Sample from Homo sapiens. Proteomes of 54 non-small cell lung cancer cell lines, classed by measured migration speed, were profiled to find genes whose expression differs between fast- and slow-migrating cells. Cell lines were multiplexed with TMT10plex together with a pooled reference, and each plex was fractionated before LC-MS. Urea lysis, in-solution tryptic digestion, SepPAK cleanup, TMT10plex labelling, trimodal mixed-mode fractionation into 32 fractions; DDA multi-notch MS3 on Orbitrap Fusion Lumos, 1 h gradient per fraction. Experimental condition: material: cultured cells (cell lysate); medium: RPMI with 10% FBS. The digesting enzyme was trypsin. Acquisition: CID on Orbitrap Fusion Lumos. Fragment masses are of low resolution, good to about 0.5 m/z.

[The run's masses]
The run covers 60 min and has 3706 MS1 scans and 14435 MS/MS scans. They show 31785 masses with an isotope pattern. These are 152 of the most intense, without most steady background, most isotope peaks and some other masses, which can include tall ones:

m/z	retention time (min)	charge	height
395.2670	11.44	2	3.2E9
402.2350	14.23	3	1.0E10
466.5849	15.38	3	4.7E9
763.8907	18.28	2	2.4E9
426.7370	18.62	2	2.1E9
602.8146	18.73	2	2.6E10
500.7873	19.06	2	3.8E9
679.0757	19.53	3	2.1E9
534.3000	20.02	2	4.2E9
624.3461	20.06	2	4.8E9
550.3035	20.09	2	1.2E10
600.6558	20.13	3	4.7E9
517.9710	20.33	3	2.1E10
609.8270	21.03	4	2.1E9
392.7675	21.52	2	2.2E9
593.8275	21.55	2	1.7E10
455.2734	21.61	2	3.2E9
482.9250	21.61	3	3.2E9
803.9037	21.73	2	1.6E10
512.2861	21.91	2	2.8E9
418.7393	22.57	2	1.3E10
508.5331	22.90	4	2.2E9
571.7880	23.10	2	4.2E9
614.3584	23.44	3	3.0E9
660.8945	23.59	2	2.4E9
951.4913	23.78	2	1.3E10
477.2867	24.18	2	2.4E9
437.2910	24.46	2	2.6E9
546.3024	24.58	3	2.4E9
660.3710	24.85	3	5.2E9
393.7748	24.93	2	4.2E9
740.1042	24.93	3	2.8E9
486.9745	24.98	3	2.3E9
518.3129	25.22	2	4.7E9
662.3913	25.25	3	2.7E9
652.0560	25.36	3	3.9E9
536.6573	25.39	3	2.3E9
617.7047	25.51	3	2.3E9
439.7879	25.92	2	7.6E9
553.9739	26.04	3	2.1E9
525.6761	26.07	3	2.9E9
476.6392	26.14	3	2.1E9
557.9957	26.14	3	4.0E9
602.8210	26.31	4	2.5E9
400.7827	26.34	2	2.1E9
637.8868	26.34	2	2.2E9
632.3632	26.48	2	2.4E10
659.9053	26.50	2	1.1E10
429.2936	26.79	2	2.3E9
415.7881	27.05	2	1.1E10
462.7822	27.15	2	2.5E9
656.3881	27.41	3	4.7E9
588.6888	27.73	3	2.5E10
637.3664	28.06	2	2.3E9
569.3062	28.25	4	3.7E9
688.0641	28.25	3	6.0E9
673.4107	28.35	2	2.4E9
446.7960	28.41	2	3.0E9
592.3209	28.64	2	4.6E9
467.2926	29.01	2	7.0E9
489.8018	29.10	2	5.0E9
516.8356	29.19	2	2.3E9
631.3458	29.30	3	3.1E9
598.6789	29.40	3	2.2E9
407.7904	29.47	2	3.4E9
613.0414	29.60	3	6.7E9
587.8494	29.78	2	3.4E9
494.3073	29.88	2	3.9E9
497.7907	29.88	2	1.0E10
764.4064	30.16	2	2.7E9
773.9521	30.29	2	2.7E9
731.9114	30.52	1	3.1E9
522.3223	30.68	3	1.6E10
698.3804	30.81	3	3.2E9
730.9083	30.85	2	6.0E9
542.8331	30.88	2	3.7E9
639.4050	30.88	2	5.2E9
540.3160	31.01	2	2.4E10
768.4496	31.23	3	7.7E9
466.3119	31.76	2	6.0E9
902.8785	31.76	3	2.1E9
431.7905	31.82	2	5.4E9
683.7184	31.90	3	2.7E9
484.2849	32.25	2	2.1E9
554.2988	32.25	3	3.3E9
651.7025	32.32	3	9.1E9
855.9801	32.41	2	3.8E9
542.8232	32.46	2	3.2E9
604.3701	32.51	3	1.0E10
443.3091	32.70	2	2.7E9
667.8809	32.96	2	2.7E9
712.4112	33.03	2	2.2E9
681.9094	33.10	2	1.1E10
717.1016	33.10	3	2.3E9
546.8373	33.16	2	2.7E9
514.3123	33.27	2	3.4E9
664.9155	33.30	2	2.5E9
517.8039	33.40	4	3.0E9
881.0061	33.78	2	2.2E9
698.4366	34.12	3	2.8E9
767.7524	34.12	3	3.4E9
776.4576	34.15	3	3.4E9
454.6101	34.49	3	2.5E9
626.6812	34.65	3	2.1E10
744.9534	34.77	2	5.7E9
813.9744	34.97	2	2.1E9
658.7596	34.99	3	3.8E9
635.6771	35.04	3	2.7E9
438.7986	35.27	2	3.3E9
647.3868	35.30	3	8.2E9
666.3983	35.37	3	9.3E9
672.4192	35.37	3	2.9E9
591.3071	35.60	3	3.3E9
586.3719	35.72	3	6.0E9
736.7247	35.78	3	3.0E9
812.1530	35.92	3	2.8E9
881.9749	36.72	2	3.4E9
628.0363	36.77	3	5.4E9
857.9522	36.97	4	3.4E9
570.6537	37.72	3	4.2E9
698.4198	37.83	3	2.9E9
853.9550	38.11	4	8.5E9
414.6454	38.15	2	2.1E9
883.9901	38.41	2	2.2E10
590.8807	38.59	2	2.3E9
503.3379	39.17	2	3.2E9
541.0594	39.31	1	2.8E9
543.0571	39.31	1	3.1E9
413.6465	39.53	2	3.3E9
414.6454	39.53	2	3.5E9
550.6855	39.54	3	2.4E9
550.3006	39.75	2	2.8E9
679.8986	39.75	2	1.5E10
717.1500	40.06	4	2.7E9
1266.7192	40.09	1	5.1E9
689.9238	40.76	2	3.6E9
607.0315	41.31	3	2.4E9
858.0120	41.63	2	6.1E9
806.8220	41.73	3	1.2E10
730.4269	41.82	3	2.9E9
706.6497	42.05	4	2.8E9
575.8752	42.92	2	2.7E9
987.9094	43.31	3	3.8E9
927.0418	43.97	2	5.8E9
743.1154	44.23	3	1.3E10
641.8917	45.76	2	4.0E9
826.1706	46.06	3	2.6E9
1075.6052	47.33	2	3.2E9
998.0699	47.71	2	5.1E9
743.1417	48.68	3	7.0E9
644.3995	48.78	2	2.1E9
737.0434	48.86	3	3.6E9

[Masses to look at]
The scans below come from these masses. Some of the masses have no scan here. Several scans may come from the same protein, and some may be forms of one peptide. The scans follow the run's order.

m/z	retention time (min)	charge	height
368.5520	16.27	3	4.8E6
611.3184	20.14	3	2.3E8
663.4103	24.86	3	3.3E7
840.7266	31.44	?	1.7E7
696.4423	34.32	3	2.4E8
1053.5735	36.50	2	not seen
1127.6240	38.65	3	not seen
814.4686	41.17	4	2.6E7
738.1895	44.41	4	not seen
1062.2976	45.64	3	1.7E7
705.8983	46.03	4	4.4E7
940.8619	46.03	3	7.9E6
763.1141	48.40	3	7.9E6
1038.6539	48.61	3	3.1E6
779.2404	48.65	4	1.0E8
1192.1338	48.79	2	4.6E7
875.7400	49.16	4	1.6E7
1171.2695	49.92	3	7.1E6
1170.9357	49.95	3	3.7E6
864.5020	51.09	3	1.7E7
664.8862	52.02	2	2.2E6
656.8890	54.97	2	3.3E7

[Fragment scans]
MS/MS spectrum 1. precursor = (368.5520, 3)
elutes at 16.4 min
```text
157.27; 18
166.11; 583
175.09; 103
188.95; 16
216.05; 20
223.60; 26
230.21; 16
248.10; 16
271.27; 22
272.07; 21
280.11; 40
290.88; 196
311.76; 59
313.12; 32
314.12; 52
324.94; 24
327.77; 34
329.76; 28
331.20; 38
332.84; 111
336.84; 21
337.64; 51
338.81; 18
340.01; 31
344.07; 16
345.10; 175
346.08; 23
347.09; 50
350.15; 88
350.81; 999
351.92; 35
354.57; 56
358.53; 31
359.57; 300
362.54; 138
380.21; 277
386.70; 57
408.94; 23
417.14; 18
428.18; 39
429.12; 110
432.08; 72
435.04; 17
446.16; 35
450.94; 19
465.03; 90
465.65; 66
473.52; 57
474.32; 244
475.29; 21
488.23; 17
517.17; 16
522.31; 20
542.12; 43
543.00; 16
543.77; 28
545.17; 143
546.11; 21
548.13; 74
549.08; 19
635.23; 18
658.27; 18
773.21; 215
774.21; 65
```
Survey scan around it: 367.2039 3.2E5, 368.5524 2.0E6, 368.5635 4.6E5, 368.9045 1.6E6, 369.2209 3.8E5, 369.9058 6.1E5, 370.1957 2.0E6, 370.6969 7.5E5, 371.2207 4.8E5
Fragment ions:
* 175.09 = y1 +R
* 331.20 = y2 +R
* 166.11 = y2++
* 446.16 = y3 +D
* 280.11 = y4++ +I
* 380.21 = y6++ +SL
* 345.10 = b1 +(tmt)-D
* 432.08 = b2 +S
* 545.17 = b3 +L
* 658.27 = b4 +I
* 773.21 = b5 +D
* 465.03 = b6++ +R
* 313.12 = y2-H2O
* 314.12 = y2-NH3
* 428.18 = y3-H2O
* 429.12 = y3-NH3
* 362.54 = precursor-H2O+++
* 546.11 = b3 M+1
* 774.21 = b5 M+1
Putative peptide: (tmt)-DSLIDRR (prob. 0.99)
Protein: PAXIP1-associated glutamate-rich protein 1 (PAGR1, Q9BTK6)

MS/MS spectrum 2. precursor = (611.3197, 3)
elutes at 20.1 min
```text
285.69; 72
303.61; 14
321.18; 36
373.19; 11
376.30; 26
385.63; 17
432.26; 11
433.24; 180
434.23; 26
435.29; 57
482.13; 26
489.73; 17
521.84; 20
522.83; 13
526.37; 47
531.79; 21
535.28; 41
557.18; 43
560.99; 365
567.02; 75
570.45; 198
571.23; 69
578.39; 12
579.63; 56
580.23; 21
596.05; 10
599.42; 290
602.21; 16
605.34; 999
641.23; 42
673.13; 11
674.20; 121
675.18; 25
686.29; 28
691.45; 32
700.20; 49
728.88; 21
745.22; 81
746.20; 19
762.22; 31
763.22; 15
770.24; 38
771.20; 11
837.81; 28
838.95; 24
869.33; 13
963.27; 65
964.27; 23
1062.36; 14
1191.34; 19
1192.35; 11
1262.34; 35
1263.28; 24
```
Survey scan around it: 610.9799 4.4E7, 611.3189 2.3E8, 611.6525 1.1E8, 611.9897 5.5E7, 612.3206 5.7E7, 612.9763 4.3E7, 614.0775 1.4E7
Fragment ions:
* 433.24 = y2 +GK(tmt)
* 285.69 = y3++ +H
* 641.23 = y4 +A
* 321.18 = y4++
* 770.24 = y5 +E
* 869.33 = y6 +V
* 435.29 = y6++
* 579.63 = y8++ +AW(diox)
* 674.20 = b5
* 745.22 = b6 +A
* 963.27 = b7 +W(diox)
* 1062.36 = b8 +V
* 531.79 = b8++
* 1262.34 = b10 +EA
* 700.20 = b11++ +H
* 728.88 = b12++ +G
* 535.28 = y7-H2O++
* 570.45 = y3 or y8-H2O++
* 605.34 = precursor-H2O+++
* 434.23 = y2 M+1
* 675.18 = b5 M+1
* 746.20 = b6 M+1
* 771.20 = y5 M+1
* 964.27 = b7 M+1
* 1263.28 = b10 M+1
Putative peptide: (tmt)-ASNGDAW(diox)VEAHGK(tmt) (prob. 0.90)
Protein: Stress-70 protein, mitochondrial (HSPA9, P38646)

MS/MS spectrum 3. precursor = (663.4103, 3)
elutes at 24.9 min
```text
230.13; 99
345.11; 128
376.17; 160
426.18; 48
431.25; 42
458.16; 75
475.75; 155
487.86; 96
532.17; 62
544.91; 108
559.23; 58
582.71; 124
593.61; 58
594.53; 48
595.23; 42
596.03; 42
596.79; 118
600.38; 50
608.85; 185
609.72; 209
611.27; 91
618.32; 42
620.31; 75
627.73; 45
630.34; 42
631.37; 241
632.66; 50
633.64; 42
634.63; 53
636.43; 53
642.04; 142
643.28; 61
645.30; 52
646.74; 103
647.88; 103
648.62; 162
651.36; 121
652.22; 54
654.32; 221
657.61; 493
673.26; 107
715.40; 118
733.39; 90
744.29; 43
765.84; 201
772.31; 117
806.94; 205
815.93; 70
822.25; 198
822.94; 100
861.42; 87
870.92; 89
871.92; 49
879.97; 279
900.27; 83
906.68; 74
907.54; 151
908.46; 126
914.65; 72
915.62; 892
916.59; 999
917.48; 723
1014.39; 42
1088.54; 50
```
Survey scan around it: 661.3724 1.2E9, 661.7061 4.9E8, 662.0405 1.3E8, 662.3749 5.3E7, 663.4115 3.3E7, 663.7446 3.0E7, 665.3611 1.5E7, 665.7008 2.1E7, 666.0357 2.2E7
Fragment ions:
* 376.17 = y1 +K(tmt)
* 733.39 = y2 +K(tmt)
* 861.42 = y3 +Q
* 431.25 = y3++
* 487.86 = y4++ +L
* 1088.54 = y5 +N
* 544.91 = y5++
* 608.85 = y6++ +Q
* 765.84 = y9++ +TNV
* 822.25 = y10++ +L
* 345.11 = b1 +(tmt)-D
* 458.16 = b2 +L
* 559.23 = b3 +T
* 673.26 = b4 +N
* 772.31 = b5 +V
* 900.27 = b6 +Q
* 1014.39 = b7 +N
* 806.94 = b10++ +LQK(tmt)
* 645.30 = a4
* 715.40 = y8++ or y2-H2O
* 657.61 = precursor-H2O+++
Putative peptide: (tmt)-DLTNVQNLQK(tmt)K(tmt) (prob. 0.99)
Protein: Spectrin alpha chain, non-erythrocytic 1 (SPTAN1, Q13813)

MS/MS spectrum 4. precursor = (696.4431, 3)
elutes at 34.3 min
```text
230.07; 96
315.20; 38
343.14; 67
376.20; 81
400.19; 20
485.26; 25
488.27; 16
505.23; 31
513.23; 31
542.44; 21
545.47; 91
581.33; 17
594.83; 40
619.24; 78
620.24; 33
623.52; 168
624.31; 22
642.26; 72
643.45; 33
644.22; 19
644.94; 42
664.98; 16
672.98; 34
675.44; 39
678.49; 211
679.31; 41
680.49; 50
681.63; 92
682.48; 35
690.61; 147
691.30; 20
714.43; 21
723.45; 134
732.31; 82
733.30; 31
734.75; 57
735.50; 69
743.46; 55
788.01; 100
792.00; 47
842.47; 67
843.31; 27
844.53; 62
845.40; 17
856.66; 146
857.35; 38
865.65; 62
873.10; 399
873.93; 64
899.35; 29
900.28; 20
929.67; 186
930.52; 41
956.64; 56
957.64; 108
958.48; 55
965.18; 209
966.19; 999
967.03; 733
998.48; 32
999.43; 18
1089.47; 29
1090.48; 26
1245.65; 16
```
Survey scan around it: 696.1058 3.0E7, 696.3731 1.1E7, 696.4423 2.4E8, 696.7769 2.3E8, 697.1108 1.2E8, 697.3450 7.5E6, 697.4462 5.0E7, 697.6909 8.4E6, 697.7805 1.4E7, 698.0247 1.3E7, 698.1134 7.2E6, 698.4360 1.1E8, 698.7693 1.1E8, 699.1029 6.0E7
Fragment ions:
* 376.20 = y1 +K(tmt)
* 505.23 = y2 +E
* 619.24 = y3 +N
* 732.31 = y4 +I
* 1089.47 = y5 +K(tmt)
* 545.47 = y5++
* 594.83 = y6++ +V
* 1245.65 = y7 +G
* 623.52 = y7++
* 672.98 = y8++ +V
* 723.45 = y9++ +T
* 788.01 = y10++ +E
* 844.53 = y11++ +L
* 873.10 = y12++ +G
* 343.14 = b1 +(tmt)-I
* 400.19 = b2 +G
* 513.23 = b3 +L
* 642.26 = b4 +E
* 743.46 = b5 +T
* 842.47 = b6 +V
* 899.35 = b7 +G
* 998.48 = b8 +V
* 678.49 = b9++ +K(tmt)
* 792.00 = b11++ +IN
* 856.66 = b12++ +E
* 315.20 = a1
* 485.26 = a3
* 690.61 = precursor-H2O+++
* 620.24 = y3 M+1
* 643.45 = b4 M+1
* 733.30 = y4 M+1
* 843.31 = b6 M+1
* 900.28 = b7 M+1
* 999.43 = b8 M+1
Putative peptide: (tmt)-IGLETVGVK(tmt)INEK(tmt) (prob. 0.99)
Protein: Thioredoxin reductase 1, cytoplasmic (TXNRD1, Q16881)

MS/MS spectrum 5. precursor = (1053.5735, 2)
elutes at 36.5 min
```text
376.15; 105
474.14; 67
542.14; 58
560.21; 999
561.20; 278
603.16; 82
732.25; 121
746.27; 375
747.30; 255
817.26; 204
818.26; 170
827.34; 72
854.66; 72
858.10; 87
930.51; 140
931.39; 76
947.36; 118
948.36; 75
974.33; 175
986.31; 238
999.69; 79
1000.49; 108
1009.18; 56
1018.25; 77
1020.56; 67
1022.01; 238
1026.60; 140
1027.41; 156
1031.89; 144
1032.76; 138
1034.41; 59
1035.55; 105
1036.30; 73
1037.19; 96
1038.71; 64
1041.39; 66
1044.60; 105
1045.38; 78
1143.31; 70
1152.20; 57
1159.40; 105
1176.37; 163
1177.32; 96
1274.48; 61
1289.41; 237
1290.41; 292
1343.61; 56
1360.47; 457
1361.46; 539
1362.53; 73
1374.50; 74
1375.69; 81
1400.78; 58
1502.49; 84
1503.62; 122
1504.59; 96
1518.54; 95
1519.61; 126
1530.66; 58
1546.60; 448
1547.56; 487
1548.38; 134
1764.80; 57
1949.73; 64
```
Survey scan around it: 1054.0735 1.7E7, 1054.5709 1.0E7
Fragment ions:
* 376.15 = y1 +K(tmt)
* 560.21 = y3 +PS
* 746.27 = y4 +W
* 817.26 = y5 +A
* 930.51 = y6 +I
* 1374.50 = y10
* 1503.62 = y11 +E
* 474.14 = b2 +(tmt)-IM
* 603.16 = b3 +E
* 732.25 = b4 +E
* 947.36 = b6 +TN
* 1176.37 = b8 +TQ
* 1289.41 = b9 +I
* 1360.47 = b10 +A
* 1546.60 = b11 +W
* 542.14 = y3-H2O
* 1041.39 = y7-NH3
* 1343.61 = b10-NH3
* 1159.40 = b8-NH3 or y8
* 1044.60 = precursor-H2O++
* 561.20 = y3 M+1
* 931.39 = y6 M+1
* 948.36 = b6 M+1
* 1177.32 = b8 M+1
* 1504.59 = y11 M+1
* 1547.56 = b11 M+1
Putative peptide: (tmt)-IMEETNTQIAWPSK(tmt) (prob. 0.99)
Protein: Protein bicaudal C homolog 1 (BICC1, Q9H694)

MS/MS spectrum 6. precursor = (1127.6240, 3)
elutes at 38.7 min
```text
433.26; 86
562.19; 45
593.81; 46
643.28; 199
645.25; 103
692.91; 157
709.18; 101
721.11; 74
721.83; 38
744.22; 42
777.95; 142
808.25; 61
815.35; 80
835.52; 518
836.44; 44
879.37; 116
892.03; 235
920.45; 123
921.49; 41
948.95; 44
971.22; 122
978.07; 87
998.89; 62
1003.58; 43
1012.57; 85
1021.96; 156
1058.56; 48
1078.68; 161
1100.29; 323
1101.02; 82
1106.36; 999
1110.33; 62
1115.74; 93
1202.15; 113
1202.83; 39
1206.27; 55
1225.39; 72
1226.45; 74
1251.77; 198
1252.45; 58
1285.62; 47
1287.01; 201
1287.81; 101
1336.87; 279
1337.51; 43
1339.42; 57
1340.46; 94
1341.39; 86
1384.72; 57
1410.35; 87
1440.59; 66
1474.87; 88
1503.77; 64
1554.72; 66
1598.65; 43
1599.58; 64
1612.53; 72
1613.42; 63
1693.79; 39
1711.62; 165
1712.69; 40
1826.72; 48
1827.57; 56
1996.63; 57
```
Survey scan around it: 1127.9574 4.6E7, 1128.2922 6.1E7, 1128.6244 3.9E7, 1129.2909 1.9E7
Fragment ions:
* 433.26 = y2 +GK(tmt)
* 562.19 = y3 +E
* 709.18 = y4 +M(ox)
* 808.25 = y5 +V
* 879.37 = y6 +A
* 1225.39 = y9 +SC(cam)V
* 1339.42 = y10 +N
* 1440.59 = y11 +T
* 1598.65 = y13 +GT
* 1711.62 = y14 +L
* 1826.72 = y15 +D
* 1996.63 = y17 +GI
* 998.89 = y17++
* 1340.46 = y22++
* 1058.56 = b6
* 1115.74 = b7 +G
* 593.81 = b8++ +A
* 1285.62 = b9 +V
* 643.28 = b9++
* 1384.72 = b10 +V
* 692.91 = b10++
* 1554.72 = b12 +GI
* 777.95 = b12++
* 835.52 = b13++ +D
* 892.03 = b14++ +L
* 920.45 = b15++ +G
* 971.22 = b16++ +T
* 1078.68 = b18++ +TN
* 1202.15 = b20++ +SC(cam)
* 1251.77 = b21++ +V
* 1287.01 = b22++ +A
* 1336.87 = b23++ +V
* 1410.35 = b24++ +M(ox)
* 1474.87 = b25++ +E
* 1012.57 = b17-H2O++
* 1021.96 = b17++ or y26-NH3+++
* 1712.69 = y14 M+1
* 1827.57 = y15 M+1
Putative peptide: (tmt)-ASEAIK(tmt)GAVVGIDLGTTNSC(cam)VAVM(ox)EGK(tmt) (prob. 0.99)
Protein: Stress-70 protein, mitochondrial (HSPA9, P38646)

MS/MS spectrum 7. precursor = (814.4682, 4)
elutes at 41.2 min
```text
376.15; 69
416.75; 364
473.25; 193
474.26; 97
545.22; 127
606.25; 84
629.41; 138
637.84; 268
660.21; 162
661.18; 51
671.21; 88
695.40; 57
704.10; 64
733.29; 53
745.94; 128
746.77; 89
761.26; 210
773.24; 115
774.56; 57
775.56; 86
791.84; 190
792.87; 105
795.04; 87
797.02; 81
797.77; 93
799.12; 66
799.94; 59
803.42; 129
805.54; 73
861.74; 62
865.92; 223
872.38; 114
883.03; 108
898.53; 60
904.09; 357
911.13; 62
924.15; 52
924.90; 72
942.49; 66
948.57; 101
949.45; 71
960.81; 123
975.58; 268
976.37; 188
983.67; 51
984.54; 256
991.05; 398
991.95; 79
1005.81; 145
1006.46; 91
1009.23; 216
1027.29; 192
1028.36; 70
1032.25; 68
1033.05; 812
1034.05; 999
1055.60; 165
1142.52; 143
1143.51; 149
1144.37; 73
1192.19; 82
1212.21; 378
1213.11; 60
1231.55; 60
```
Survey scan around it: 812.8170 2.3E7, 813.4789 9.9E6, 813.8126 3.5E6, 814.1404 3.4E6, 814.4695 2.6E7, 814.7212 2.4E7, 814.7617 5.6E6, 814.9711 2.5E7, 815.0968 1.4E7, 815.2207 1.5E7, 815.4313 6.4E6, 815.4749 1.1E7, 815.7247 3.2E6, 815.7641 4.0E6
Fragment ions:
* 376.15 = y1 +K(tmt)
* 416.75 = y3++ +VK(tmt)
* 745.94 = y9++
* 1006.46 = y11++ +YK(tmt)
* 671.21 = y11+++
* 1192.19 = y14++ +C(cam)LV
* 904.09 = y17+++ +DLV
* 545.22 = b3 +(tmt)-VTD
* 660.21 = b4 +D
* 773.24 = b5 +L
* 872.38 = b6 +V
* 883.03 = b11++
* 991.05 = b13++ +TD
* 1212.21 = b17++
* 960.81 = b19+++ +VK(tmt)
* 661.18 = b4 M+1
Putative peptide: (tmt)-VTDDLVC(cam)LVYK(tmt)TDQAQDVK(tmt)K(tmt) (prob. 0.99)
Protein: Signal recognition particle 9 kDa protein (SRP9, P49458)

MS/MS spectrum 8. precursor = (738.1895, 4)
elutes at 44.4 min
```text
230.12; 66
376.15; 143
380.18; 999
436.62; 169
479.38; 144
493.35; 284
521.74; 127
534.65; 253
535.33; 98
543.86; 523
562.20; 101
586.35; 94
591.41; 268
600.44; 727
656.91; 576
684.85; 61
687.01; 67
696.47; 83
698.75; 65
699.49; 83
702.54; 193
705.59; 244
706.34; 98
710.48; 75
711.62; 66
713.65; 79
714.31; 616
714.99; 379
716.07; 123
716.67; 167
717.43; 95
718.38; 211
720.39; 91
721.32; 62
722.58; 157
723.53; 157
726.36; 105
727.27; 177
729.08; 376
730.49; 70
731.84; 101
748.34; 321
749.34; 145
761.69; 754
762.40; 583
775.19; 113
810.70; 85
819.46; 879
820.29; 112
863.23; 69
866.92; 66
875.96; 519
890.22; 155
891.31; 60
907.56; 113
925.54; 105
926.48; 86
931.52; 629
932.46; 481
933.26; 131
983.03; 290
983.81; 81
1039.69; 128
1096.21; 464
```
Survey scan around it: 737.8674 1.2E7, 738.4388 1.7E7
Fragment ions:
* 376.15 = y1 +K(tmt)
* 562.20 = y2 +W
* 748.34 = y3 +W
* 863.23 = y4 +D
* 718.38 = y7++ +TNK(tmt)
* 761.69 = y8++ +S
* 819.46 = y9++ +N(deam)
* 875.96 = y10++ +L
* 983.03 = y12++ +TL
* 1039.69 = y13++ +L
* 1096.21 = y14++ +I
* 380.18 = b3++ +(tmt)-K(tmt)GD
* 493.35 = b5++ +IL
* 543.86 = b6++ +T
* 600.44 = b7++ +L
* 656.91 = b8++ +L
* 714.31 = b9++ +N(deam)
* 730.49 = y3-H2O
* 866.92 = y10-H2O++
* 705.59 = b9-H2O++
* 749.34 = y3 M+1
Putative peptide: (tmt)-K(tmt)GDILTLLN(deam)STNK(tmt)DWWK(tmt) (prob. 0.98)
Protein: Spectrin alpha chain, non-erythrocytic 1 (SPTAN1, Q13813)

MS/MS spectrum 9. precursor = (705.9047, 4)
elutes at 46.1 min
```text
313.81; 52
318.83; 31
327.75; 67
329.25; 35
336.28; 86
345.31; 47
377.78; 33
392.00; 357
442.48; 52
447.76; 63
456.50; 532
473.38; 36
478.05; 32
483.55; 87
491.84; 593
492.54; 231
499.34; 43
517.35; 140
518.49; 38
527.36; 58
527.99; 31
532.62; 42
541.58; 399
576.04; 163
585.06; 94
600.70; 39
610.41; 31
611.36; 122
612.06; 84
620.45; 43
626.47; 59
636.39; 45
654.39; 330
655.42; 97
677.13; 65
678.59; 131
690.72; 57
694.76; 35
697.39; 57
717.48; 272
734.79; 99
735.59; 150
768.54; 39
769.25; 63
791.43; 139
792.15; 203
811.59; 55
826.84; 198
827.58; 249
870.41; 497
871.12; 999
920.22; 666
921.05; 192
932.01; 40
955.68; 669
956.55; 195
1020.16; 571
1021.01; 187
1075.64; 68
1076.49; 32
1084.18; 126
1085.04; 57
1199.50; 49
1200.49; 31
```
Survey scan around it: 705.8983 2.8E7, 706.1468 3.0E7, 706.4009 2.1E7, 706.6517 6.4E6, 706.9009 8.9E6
Fragment ions:
* 678.59 = y11++
* 734.79 = y12++ +L
* 791.43 = y13++ +L
* 826.84 = y14++ +A
* 870.41 = y15++ +S
* 920.22 = y16++ +V
* 955.68 = y17++ +A
* 1020.16 = y18++ +E
* 1084.18 = y19++ +Q
* 345.31 = b1 +(tmt)-D
* 517.35 = b3 +AT
* 654.39 = b4 +H
* 327.75 = b4++
* 392.00 = b5++ +Q
* 456.50 = b6++ +E
* 491.84 = b7++ +A
* 585.06 = b9++ +VS
* 620.45 = b10++ +A
* 677.13 = b11++ +L
* 499.34 = b3-H2O
* 636.39 = b4-H2O
* 541.58 = b13+++ or b8++
* 518.49 = b3 M+1
* 655.42 = b4 M+1
Putative peptide: (tmt)-DATHQEAVSALLRPC(cam)LELSLLVR (prob. 0.90)
Protein: Protein scribble homolog (SCRIB, Q14160)

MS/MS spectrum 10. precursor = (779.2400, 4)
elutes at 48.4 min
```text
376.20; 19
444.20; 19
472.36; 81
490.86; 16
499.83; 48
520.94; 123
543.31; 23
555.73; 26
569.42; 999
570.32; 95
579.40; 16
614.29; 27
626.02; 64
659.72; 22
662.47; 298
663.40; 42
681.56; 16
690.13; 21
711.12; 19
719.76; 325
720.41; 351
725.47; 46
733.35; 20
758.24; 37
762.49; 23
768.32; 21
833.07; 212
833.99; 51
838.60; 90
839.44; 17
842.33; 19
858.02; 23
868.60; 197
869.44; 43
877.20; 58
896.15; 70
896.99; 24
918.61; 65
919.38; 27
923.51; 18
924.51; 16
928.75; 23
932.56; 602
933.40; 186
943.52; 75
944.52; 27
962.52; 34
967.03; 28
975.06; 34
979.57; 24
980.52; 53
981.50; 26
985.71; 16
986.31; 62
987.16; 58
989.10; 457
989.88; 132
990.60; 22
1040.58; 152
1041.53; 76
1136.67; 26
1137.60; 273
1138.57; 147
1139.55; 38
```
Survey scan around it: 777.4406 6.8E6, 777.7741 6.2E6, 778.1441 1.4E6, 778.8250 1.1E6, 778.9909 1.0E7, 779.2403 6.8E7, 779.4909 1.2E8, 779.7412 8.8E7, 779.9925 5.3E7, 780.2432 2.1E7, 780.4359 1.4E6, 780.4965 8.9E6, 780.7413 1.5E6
Fragment ions:
* 943.52 = y4
* 472.36 = y4++
* 1040.58 = y5 +P
* 520.94 = y5++
* 1137.60 = y6 +P
* 569.42 = y6++
* 838.60 = y11++
* 896.15 = y12++ +D
* 1136.67 = y16++
* 444.20 = b2 +(tmt)-TL
* 543.31 = b3 +V
* 614.29 = b4 +A
* 662.47 = b10++
* 720.41 = b11++ +D
* 833.07 = b13++ +II
* 868.60 = b14++ +A
* 932.56 = b15++ +Q
* 989.10 = b16++ +L
* 944.52 = y4 M+1
* 1041.53 = y5 M+1
* 1138.57 = y6 M+1
Putative peptide: (tmt)-TLVAVERPLDDIIAQLPPPIK(tmt)K(tmt) (prob. 0.99)
Protein: U3 small nucleolar RNA-associated protein 4 homolog (UTP4, Q969X6)

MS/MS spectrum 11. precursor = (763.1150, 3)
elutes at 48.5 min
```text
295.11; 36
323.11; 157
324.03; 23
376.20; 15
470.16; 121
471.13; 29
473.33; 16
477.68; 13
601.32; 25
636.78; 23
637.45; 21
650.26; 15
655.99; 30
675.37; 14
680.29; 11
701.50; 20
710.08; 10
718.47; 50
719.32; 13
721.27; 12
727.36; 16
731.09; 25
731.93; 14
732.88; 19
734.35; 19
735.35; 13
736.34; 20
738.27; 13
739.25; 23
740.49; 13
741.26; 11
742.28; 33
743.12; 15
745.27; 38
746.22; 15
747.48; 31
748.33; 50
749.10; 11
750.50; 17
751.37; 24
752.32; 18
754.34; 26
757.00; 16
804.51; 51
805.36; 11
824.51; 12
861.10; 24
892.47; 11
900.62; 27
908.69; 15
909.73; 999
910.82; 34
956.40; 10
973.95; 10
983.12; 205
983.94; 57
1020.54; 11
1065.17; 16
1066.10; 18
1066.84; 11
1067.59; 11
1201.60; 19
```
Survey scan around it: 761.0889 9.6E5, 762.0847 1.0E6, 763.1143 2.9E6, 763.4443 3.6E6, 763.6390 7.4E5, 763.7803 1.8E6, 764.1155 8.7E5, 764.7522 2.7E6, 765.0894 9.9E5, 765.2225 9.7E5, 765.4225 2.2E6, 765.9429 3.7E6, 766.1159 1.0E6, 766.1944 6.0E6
Fragment ions: no ion series assigned
Putative peptide: unidentified

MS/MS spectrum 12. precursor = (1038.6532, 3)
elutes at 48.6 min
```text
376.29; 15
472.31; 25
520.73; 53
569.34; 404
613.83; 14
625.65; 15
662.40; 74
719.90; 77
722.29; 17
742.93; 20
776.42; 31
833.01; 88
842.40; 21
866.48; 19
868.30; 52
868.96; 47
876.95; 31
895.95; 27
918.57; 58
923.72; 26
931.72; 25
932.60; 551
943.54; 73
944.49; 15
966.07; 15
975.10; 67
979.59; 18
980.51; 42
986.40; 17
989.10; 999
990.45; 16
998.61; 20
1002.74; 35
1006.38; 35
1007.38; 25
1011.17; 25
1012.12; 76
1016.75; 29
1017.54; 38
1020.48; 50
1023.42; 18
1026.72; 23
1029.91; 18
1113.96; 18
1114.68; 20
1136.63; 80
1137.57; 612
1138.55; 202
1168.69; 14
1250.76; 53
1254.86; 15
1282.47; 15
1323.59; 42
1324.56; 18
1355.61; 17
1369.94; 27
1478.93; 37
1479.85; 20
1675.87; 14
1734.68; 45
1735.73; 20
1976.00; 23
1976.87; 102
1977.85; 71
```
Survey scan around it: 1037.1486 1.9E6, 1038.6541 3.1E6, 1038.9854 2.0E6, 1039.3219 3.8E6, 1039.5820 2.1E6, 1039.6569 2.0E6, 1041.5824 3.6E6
Same neutral mass as scan 10, in a different charge state and at about the same time. Recurring here: that scan's b16++, y4, y4++, y5++, y6, y6++, y12++ and y16++.
Fragment ions:
* 943.54 = y4
* 472.31 = y4++
* 520.73 = y5++ +P
* 1137.57 = y6 +P
* 569.34 = y6++
* 895.95 = y12++
* 1136.63 = y16++
* 842.40 = b6
* 1323.59 = b10
* 662.40 = b10++
* 719.90 = b11++ +D
* 776.42 = b12++ +I
* 833.01 = b13++ +I
* 868.30 = b14++ +A
* 932.60 = b15++ +Q
* 1976.87 = b16 +L
* 989.10 = b16++
* 1369.94 = b21++
* 944.49 = y4 M+1
* 1138.55 = y6 M+1
* 1324.56 = b10 M+1
* 1977.85 = b16 M+1
Putative peptide: (tmt)-TLVAVERPLDDIIAQLPPPIK(tmt)K(tmt) (prob. 0.99)
Protein: U3 small nucleolar RNA-associated protein 4 homolog (UTP4, Q969X6)

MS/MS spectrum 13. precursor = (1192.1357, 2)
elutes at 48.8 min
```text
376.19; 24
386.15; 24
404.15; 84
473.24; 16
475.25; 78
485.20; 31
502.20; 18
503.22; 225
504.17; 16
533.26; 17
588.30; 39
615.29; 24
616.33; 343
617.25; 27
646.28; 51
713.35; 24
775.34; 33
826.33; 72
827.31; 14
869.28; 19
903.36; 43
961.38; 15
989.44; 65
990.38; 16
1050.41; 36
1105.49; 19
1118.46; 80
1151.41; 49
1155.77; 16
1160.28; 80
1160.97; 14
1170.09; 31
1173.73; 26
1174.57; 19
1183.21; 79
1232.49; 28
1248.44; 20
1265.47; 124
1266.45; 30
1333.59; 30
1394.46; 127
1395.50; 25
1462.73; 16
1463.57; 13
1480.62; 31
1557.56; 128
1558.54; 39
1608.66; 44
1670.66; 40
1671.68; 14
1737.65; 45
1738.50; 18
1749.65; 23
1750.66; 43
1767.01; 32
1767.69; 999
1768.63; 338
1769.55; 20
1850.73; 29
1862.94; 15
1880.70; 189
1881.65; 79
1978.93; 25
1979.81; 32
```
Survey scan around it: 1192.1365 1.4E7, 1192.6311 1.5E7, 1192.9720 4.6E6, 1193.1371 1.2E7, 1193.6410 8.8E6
Fragment ions:
* 646.28 = y5
* 775.34 = y6 +E
* 903.36 = y7 +Q
* 1050.41 = y8 +F
* 1151.41 = y9 +T
* 1265.47 = y10 +N
* 1394.46 = y11 +E
* 1557.56 = y12 +Y
* 1670.66 = y13 +L
* 1767.69 = y14 +P
* 1880.70 = y15 +L
* 404.15 = b2 +(tmt)-SS
* 503.22 = b3 +V
* 616.33 = b4 +L
* 713.35 = b5 +P
* 826.33 = b6 +L
* 989.44 = b7 +Y
* 1118.46 = b8 +E
* 1232.49 = b9 +N
* 1333.59 = b10 +T
* 1480.62 = b11 +F
* 1608.66 = b12 +Q
* 1737.65 = b13 +E
* 1850.73 = b14 +L
* 1978.93 = b15 +Q
* 1248.44 = y10-NH3
* 1749.65 = y14-H2O
* 1750.66 = y14-NH3
* 386.15 = b2-H2O
* 485.20 = b3-H2O
* 376.19 = a2
* 475.25 = a3
* 588.30 = a4
* 1183.21 = precursor-H2O++
* 504.17 = b3 M+1
* 617.25 = b4 M+1
* 827.31 = b6 M+1
* 990.38 = b7 M+1
* 1266.45 = y10 M+1
* 1395.50 = y11 M+1
* 1558.54 = y12 M+1
* 1671.68 = y13 M+1
* 1738.50 = b13 M+1
* 1768.63 = y14 M+1
* 1881.65 = y15 M+1
Putative peptide: (tmt)-SSVLPLYENTFQELQVMR (prob. 0.99)
Protein: Protein ITPRID2 (ITPRID2, P28290)

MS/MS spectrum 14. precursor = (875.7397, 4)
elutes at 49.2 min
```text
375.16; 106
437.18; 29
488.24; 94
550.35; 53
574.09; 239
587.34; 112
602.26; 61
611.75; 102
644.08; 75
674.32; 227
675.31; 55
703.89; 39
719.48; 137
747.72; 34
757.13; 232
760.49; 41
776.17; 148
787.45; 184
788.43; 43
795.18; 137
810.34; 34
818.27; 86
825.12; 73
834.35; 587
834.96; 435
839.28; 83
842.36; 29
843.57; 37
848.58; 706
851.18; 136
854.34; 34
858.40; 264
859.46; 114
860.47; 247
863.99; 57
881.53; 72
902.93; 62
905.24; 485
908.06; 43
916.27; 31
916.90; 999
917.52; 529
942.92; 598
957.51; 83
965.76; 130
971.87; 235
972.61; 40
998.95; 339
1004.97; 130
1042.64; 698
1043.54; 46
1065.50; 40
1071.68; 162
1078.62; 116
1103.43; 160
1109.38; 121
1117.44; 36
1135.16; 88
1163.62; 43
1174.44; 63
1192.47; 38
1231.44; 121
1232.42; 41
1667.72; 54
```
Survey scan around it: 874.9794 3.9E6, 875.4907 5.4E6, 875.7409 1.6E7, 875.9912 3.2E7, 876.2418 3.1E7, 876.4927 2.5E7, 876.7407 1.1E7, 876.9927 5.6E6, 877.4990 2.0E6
Fragment ions:
* 375.16 = y3 +SLR
* 488.24 = y4 +L
* 587.34 = y5 +V
* 674.32 = y6 +S
* 787.45 = y7 +L
* 858.40 = y8 +A
* 957.51 = y9 +V
* 1117.44 = y10 +C(cam)
* 1174.44 = y11 +G
* 1231.44 = y12 +G
* 1667.72 = y16
* 834.35 = y16++
* 703.89 = b10++
* 760.49 = b11++ +L
* 825.12 = b12++ +E
* 860.47 = b13++ +A
* 916.90 = b14++ +L
* 965.76 = b15++ +P
* 644.08 = b15+++
* 1078.62 = b17++ +PE
* 719.48 = b17+++
* 1135.16 = b18++ +I
* 757.13 = b18+++
* 1163.62 = b19++ +G
* 776.17 = b19+++
* 1192.47 = b20++ +G
* 795.18 = b20+++
* 848.58 = b21+++ +C(cam)
* 905.24 = b23+++ +VA
* 942.92 = b24+++ +L
* 971.87 = b25+++ +S
* 1042.64 = b27+++ +VL
* 1071.68 = b28+++ +S
* 1109.38 = b29+++ +L
* 1004.97 = b26+++ or b16-H2O++
* 675.31 = y6 M+1
* 788.43 = y7 M+1
* 859.46 = y8 M+1
* 1232.42 = y12 M+1
Putative peptide: (tmt)-LTNLNVDRNHLEALPPEIGGC(cam)VALSVLSLR (prob. 0.99)
Protein: Protein scribble homolog (SCRIB, Q14160)

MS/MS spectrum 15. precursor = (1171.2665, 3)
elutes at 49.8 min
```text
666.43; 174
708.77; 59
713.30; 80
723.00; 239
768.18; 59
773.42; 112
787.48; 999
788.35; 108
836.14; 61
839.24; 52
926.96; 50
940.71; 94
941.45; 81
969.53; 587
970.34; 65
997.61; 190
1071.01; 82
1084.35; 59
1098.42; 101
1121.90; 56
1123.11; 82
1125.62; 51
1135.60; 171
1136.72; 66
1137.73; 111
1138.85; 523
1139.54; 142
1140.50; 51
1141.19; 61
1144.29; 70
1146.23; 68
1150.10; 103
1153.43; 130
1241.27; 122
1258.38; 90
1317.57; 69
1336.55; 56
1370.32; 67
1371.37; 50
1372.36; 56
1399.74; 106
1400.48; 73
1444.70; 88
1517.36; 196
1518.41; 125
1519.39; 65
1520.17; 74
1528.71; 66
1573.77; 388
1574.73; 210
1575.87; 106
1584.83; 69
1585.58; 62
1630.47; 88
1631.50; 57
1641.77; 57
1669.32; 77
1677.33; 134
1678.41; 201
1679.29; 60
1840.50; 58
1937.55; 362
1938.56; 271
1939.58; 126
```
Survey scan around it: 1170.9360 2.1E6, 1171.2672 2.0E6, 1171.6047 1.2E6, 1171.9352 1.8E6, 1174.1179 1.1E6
Fragment ions:
* 768.18 = y5
* 839.24 = y6 +A
* 1241.27 = y9 +C(cam)NQ
* 1370.32 = y10 +E
* 1517.36 = y11 +F
* 1630.47 = y12 +I
* 1840.50 = y14 +PL
* 1937.55 = y15 +P
* 969.53 = y15++
* 1399.74 = y20++
* 1584.83 = y23++ +LQE
* 713.30 = b4
* 666.43 = b7++ +FNK(tmt)
* 1444.70 = b8 +I
* 723.00 = b8++
* 1573.77 = b9 +E
* 787.48 = b9++
* 940.71 = b12++ +PPL
* 997.61 = b13++ +I
* 1071.01 = b14++ +F
* 1135.60 = b15++ +E
* 1336.55 = b18++ +C(cam)NQ
* 1372.36 = b19++ +A
* 1371.37 = y10 M+1
* 1518.41 = y11 M+1
* 1574.73 = b9 M+1
* 1631.50 = y12 M+1
* 1938.56 = y15 M+1
Putative peptide: (tmt)-LLQEFNK(tmt)IEPPLIFEC(cam)NQAC(cam)SC(cam)WR with an M+1 precursor (prob. 0.99)
Protein: Histone-lysine N-methyltransferase EHMT2 (EHMT2, Q96KQ7)

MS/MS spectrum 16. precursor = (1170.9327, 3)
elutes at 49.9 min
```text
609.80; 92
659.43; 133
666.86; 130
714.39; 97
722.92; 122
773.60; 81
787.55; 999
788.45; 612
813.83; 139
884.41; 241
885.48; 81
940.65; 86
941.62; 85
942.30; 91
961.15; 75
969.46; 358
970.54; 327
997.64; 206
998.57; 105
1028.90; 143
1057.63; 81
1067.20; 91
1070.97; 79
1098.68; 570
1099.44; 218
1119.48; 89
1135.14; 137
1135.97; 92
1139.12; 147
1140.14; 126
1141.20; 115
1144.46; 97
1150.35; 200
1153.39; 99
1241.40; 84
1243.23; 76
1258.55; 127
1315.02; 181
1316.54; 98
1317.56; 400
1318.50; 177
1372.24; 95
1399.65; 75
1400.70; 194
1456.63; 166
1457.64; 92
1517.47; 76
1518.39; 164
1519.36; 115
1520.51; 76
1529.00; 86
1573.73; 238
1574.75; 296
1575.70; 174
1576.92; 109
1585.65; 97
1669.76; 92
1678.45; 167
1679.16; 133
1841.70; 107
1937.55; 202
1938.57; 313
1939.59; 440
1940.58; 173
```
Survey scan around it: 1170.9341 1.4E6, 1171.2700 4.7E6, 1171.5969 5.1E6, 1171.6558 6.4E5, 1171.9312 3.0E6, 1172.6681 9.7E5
Fragment ions:
* 1241.40 = y9
* 1517.47 = y11 +FE
* 969.46 = y15++
* 1399.65 = y20++
* 722.92 = b8++
* 787.55 = b9++ +E
* 997.64 = b13++
* 1070.97 = b14++ +F
* 1372.24 = b19++
* 884.41 = b11++ or y19+++
Putative peptide: (tmt)-LLQEFNK(tmt)IEPPLIFEC(cam)NQAC(cam)SC(cam)WR (prob. 0.90)
Protein: Histone-lysine N-methyltransferase EHMT2 (EHMT2, Q96KQ7)

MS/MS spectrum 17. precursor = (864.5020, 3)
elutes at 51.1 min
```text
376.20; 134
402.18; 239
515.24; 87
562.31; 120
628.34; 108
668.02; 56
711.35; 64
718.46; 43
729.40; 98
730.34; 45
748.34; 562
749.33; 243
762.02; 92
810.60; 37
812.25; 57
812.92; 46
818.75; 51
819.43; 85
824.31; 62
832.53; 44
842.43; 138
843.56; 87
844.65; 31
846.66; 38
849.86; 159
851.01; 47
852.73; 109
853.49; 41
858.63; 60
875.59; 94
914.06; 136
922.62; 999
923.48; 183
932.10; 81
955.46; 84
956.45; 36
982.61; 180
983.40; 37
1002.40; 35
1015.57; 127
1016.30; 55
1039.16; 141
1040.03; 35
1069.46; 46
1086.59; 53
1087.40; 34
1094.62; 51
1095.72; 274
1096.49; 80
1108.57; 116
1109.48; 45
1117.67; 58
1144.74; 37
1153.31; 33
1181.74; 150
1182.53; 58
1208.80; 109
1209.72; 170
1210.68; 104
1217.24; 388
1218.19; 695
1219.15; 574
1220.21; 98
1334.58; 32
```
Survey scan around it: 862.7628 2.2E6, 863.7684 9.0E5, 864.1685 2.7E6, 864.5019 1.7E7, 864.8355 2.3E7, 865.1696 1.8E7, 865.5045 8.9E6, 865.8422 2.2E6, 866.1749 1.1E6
Compared with scan 8, this peptide measures about 358.24 Da lighter. Recurring here: scan 8's y2, y3, y7++, y8++, y9++, y10++, y12++ and y14++.
Fragment ions:
* 376.20 = y1 +K(tmt)
* 562.31 = y2 +W
* 748.34 = y3 +W
* 1334.58 = y6 +NK(tmt)D
* 668.02 = y6++
* 718.46 = y7++ +T
* 762.02 = y8++ +S
* 819.43 = y9++ +N
* 875.59 = y10++ +L
* 932.10 = y11++ +L
* 982.61 = y12++ +T
* 1039.16 = y13++ +L
* 1095.72 = y14++ +I
* 1153.31 = y15++ +D
* 402.18 = b2 +(tmt)-GD
* 515.24 = b3 +I
* 628.34 = b4 +L
* 729.40 = b5 +T
* 842.43 = b6 +L
* 955.46 = b7 +L
* 1069.46 = b8 +N
* 922.62 = b13++
* 1015.57 = b14++ +W
* 1108.57 = b15++ +W
* 1086.59 = y14-H2O++
* 711.35 = b5-H2O
* 749.33 = y3 M+1
* 843.56 = b6 M+1
* 956.45 = b7 M+1
Putative peptide: (tmt)-GDILTLLNSTNK(tmt)DWWK(tmt) (prob. 0.99)
Protein: Spectrin alpha chain, non-erythrocytic 1 (SPTAN1, Q13813)

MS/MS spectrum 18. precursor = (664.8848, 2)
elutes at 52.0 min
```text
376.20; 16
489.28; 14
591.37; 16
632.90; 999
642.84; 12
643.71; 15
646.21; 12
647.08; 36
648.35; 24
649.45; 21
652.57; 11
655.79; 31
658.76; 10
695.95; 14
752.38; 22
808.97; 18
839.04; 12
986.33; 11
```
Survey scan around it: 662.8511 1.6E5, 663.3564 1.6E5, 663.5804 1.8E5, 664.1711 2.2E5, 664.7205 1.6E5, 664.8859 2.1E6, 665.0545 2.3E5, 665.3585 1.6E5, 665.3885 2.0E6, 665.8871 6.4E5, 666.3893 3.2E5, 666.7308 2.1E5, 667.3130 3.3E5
Fragment ions:
* 655.79 = precursor-H2O++
Putative peptide: (tmt)-LM(ox)LFGSIFR (prob. 0.75)
Protein: Putative ATP-dependent RNA helicase DHX57 (DHX57, Q6P158), if the peptide is right

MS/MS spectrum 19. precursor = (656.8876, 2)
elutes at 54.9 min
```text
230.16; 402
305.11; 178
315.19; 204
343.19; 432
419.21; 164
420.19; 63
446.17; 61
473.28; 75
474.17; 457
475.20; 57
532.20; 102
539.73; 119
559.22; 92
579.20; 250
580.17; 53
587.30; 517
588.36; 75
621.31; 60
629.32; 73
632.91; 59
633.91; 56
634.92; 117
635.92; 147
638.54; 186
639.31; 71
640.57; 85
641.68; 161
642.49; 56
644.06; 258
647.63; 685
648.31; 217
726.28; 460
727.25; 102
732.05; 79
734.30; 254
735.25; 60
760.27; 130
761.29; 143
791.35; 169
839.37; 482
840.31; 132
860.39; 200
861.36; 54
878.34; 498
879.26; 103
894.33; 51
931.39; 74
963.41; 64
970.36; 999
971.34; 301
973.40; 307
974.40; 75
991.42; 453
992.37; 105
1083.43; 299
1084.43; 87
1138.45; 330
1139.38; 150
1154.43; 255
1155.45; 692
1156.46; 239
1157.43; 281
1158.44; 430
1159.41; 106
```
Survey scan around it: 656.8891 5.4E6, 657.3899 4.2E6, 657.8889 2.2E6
Fragment ions:
* 579.20 = y5
* 726.28 = y6 +F
* 839.37 = y7 +L
* 970.36 = y8 +M
* 343.19 = b1 +(tmt)-L
* 474.17 = b2 +M
* 587.30 = b3 +L
* 734.30 = b4 +F
* 791.35 = b5 +G
* 878.34 = b6 +S
* 991.42 = b7 +I
* 1138.45 = b8 +F
* 305.11 = y2-NH3
* 860.39 = b6-H2O
* 315.19 = a1
* 446.17 = a2
* 559.22 = a3
* 963.41 = a7
* 647.63 = precursor-H2O++
* 475.20 = b2 M+1
* 580.17 = y5 M+1
* 588.36 = b3 M+1
* 727.25 = y6 M+1
* 735.25 = b4 M+1
* 840.31 = y7 M+1
* 879.26 = b6 M+1
* 971.34 = y8 M+1
* 992.37 = b7 M+1
* 1139.38 = b8 M+1
Putative peptide: (tmt)-LMLFGSIFR (prob. 0.99)
Protein: Putative ATP-dependent RNA helicase DHX57 (DHX57, Q6P158)

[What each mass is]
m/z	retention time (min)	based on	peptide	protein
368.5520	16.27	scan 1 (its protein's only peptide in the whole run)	(tmt)-DSLIDRR	PAGR1 (rests on one peptide)
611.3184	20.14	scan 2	(tmt)-ASNGDAW(diox)VEAHGK(tmt)	HSPA9
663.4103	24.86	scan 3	(tmt)-DLTNVQNLQK(tmt)K(tmt)	SPTAN1
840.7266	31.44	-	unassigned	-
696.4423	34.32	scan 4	(tmt)-IGLETVGVK(tmt)INEK(tmt)	TXNRD1
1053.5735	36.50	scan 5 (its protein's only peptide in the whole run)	(tmt)-IMEETNTQIAWPSK(tmt)	BICC1 (rests on one peptide)
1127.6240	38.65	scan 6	(tmt)-ASEAIK(tmt)GAVVGIDLGTTNSC(cam)VAVM(ox)EGK(tmt)	HSPA9
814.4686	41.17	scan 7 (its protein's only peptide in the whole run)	(tmt)-VTDDLVC(cam)LVYK(tmt)TDQAQDVK(tmt)K(tmt)	SRP9 (rests on one peptide)
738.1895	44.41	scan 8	(tmt)-K(tmt)GDILTLLN(deam)STNK(tmt)DWWK(tmt)	SPTAN1
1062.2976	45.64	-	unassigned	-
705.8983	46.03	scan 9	(tmt)-DATHQEAVSALLRPC(cam)LELSLLVR	SCRIB
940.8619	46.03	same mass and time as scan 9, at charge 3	(tmt)-DATHQEAVSALLRPC(cam)LELSLLVR	SCRIB
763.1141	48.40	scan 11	unassigned	-
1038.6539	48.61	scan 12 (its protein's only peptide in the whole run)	(tmt)-TLVAVERPLDDIIAQLPPPIK(tmt)K(tmt)	UTP4 (rests on one peptide)
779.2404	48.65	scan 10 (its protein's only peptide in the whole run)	(tmt)-TLVAVERPLDDIIAQLPPPIK(tmt)K(tmt)	UTP4 (rests on one peptide)
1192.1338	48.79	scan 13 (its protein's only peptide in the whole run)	(tmt)-SSVLPLYENTFQELQVMR	ITPRID2 (rests on one peptide)
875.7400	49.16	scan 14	(tmt)-LTNLNVDRNHLEALPPEIGGC(cam)VALSVLSLR	SCRIB
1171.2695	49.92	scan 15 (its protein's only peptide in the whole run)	(tmt)-LLQEFNK(tmt)IEPPLIFEC(cam)NQAC(cam)SC(cam)WR with an M+1 precursor	EHMT2 (rests on one peptide)
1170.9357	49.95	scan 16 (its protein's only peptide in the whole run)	(tmt)-LLQEFNK(tmt)IEPPLIFEC(cam)NQAC(cam)SC(cam)WR	EHMT2 (rests on one peptide)
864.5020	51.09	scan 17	(tmt)-GDILTLLNSTNK(tmt)DWWK(tmt)	SPTAN1
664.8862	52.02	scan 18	(tmt)-LM(ox)LFGSIFR (uncertain)	DHX57, if the peptide is right
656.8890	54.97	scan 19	(tmt)-LMLFGSIFR	DHX57

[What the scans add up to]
- Scans 2 and 6: 2 peptides of Stress-70 protein, mitochondrial (HSPA9, P38646). These scans cover residues 47-73 and 147-159 of its 679 residues.
- Scans 3, 8 and 17: 3 peptides of Spectrin alpha chain, non-erythrocytic 1 (SPTAN1, Q13813). These scans cover residues 709-719 and 990-1006 of its 2472 residues.
- Scans 9 and 14: 2 peptides of Protein scribble homolog (SCRIB, Q14160). These scans cover residues 314-343 and 1068-1090 of its 1655 residues.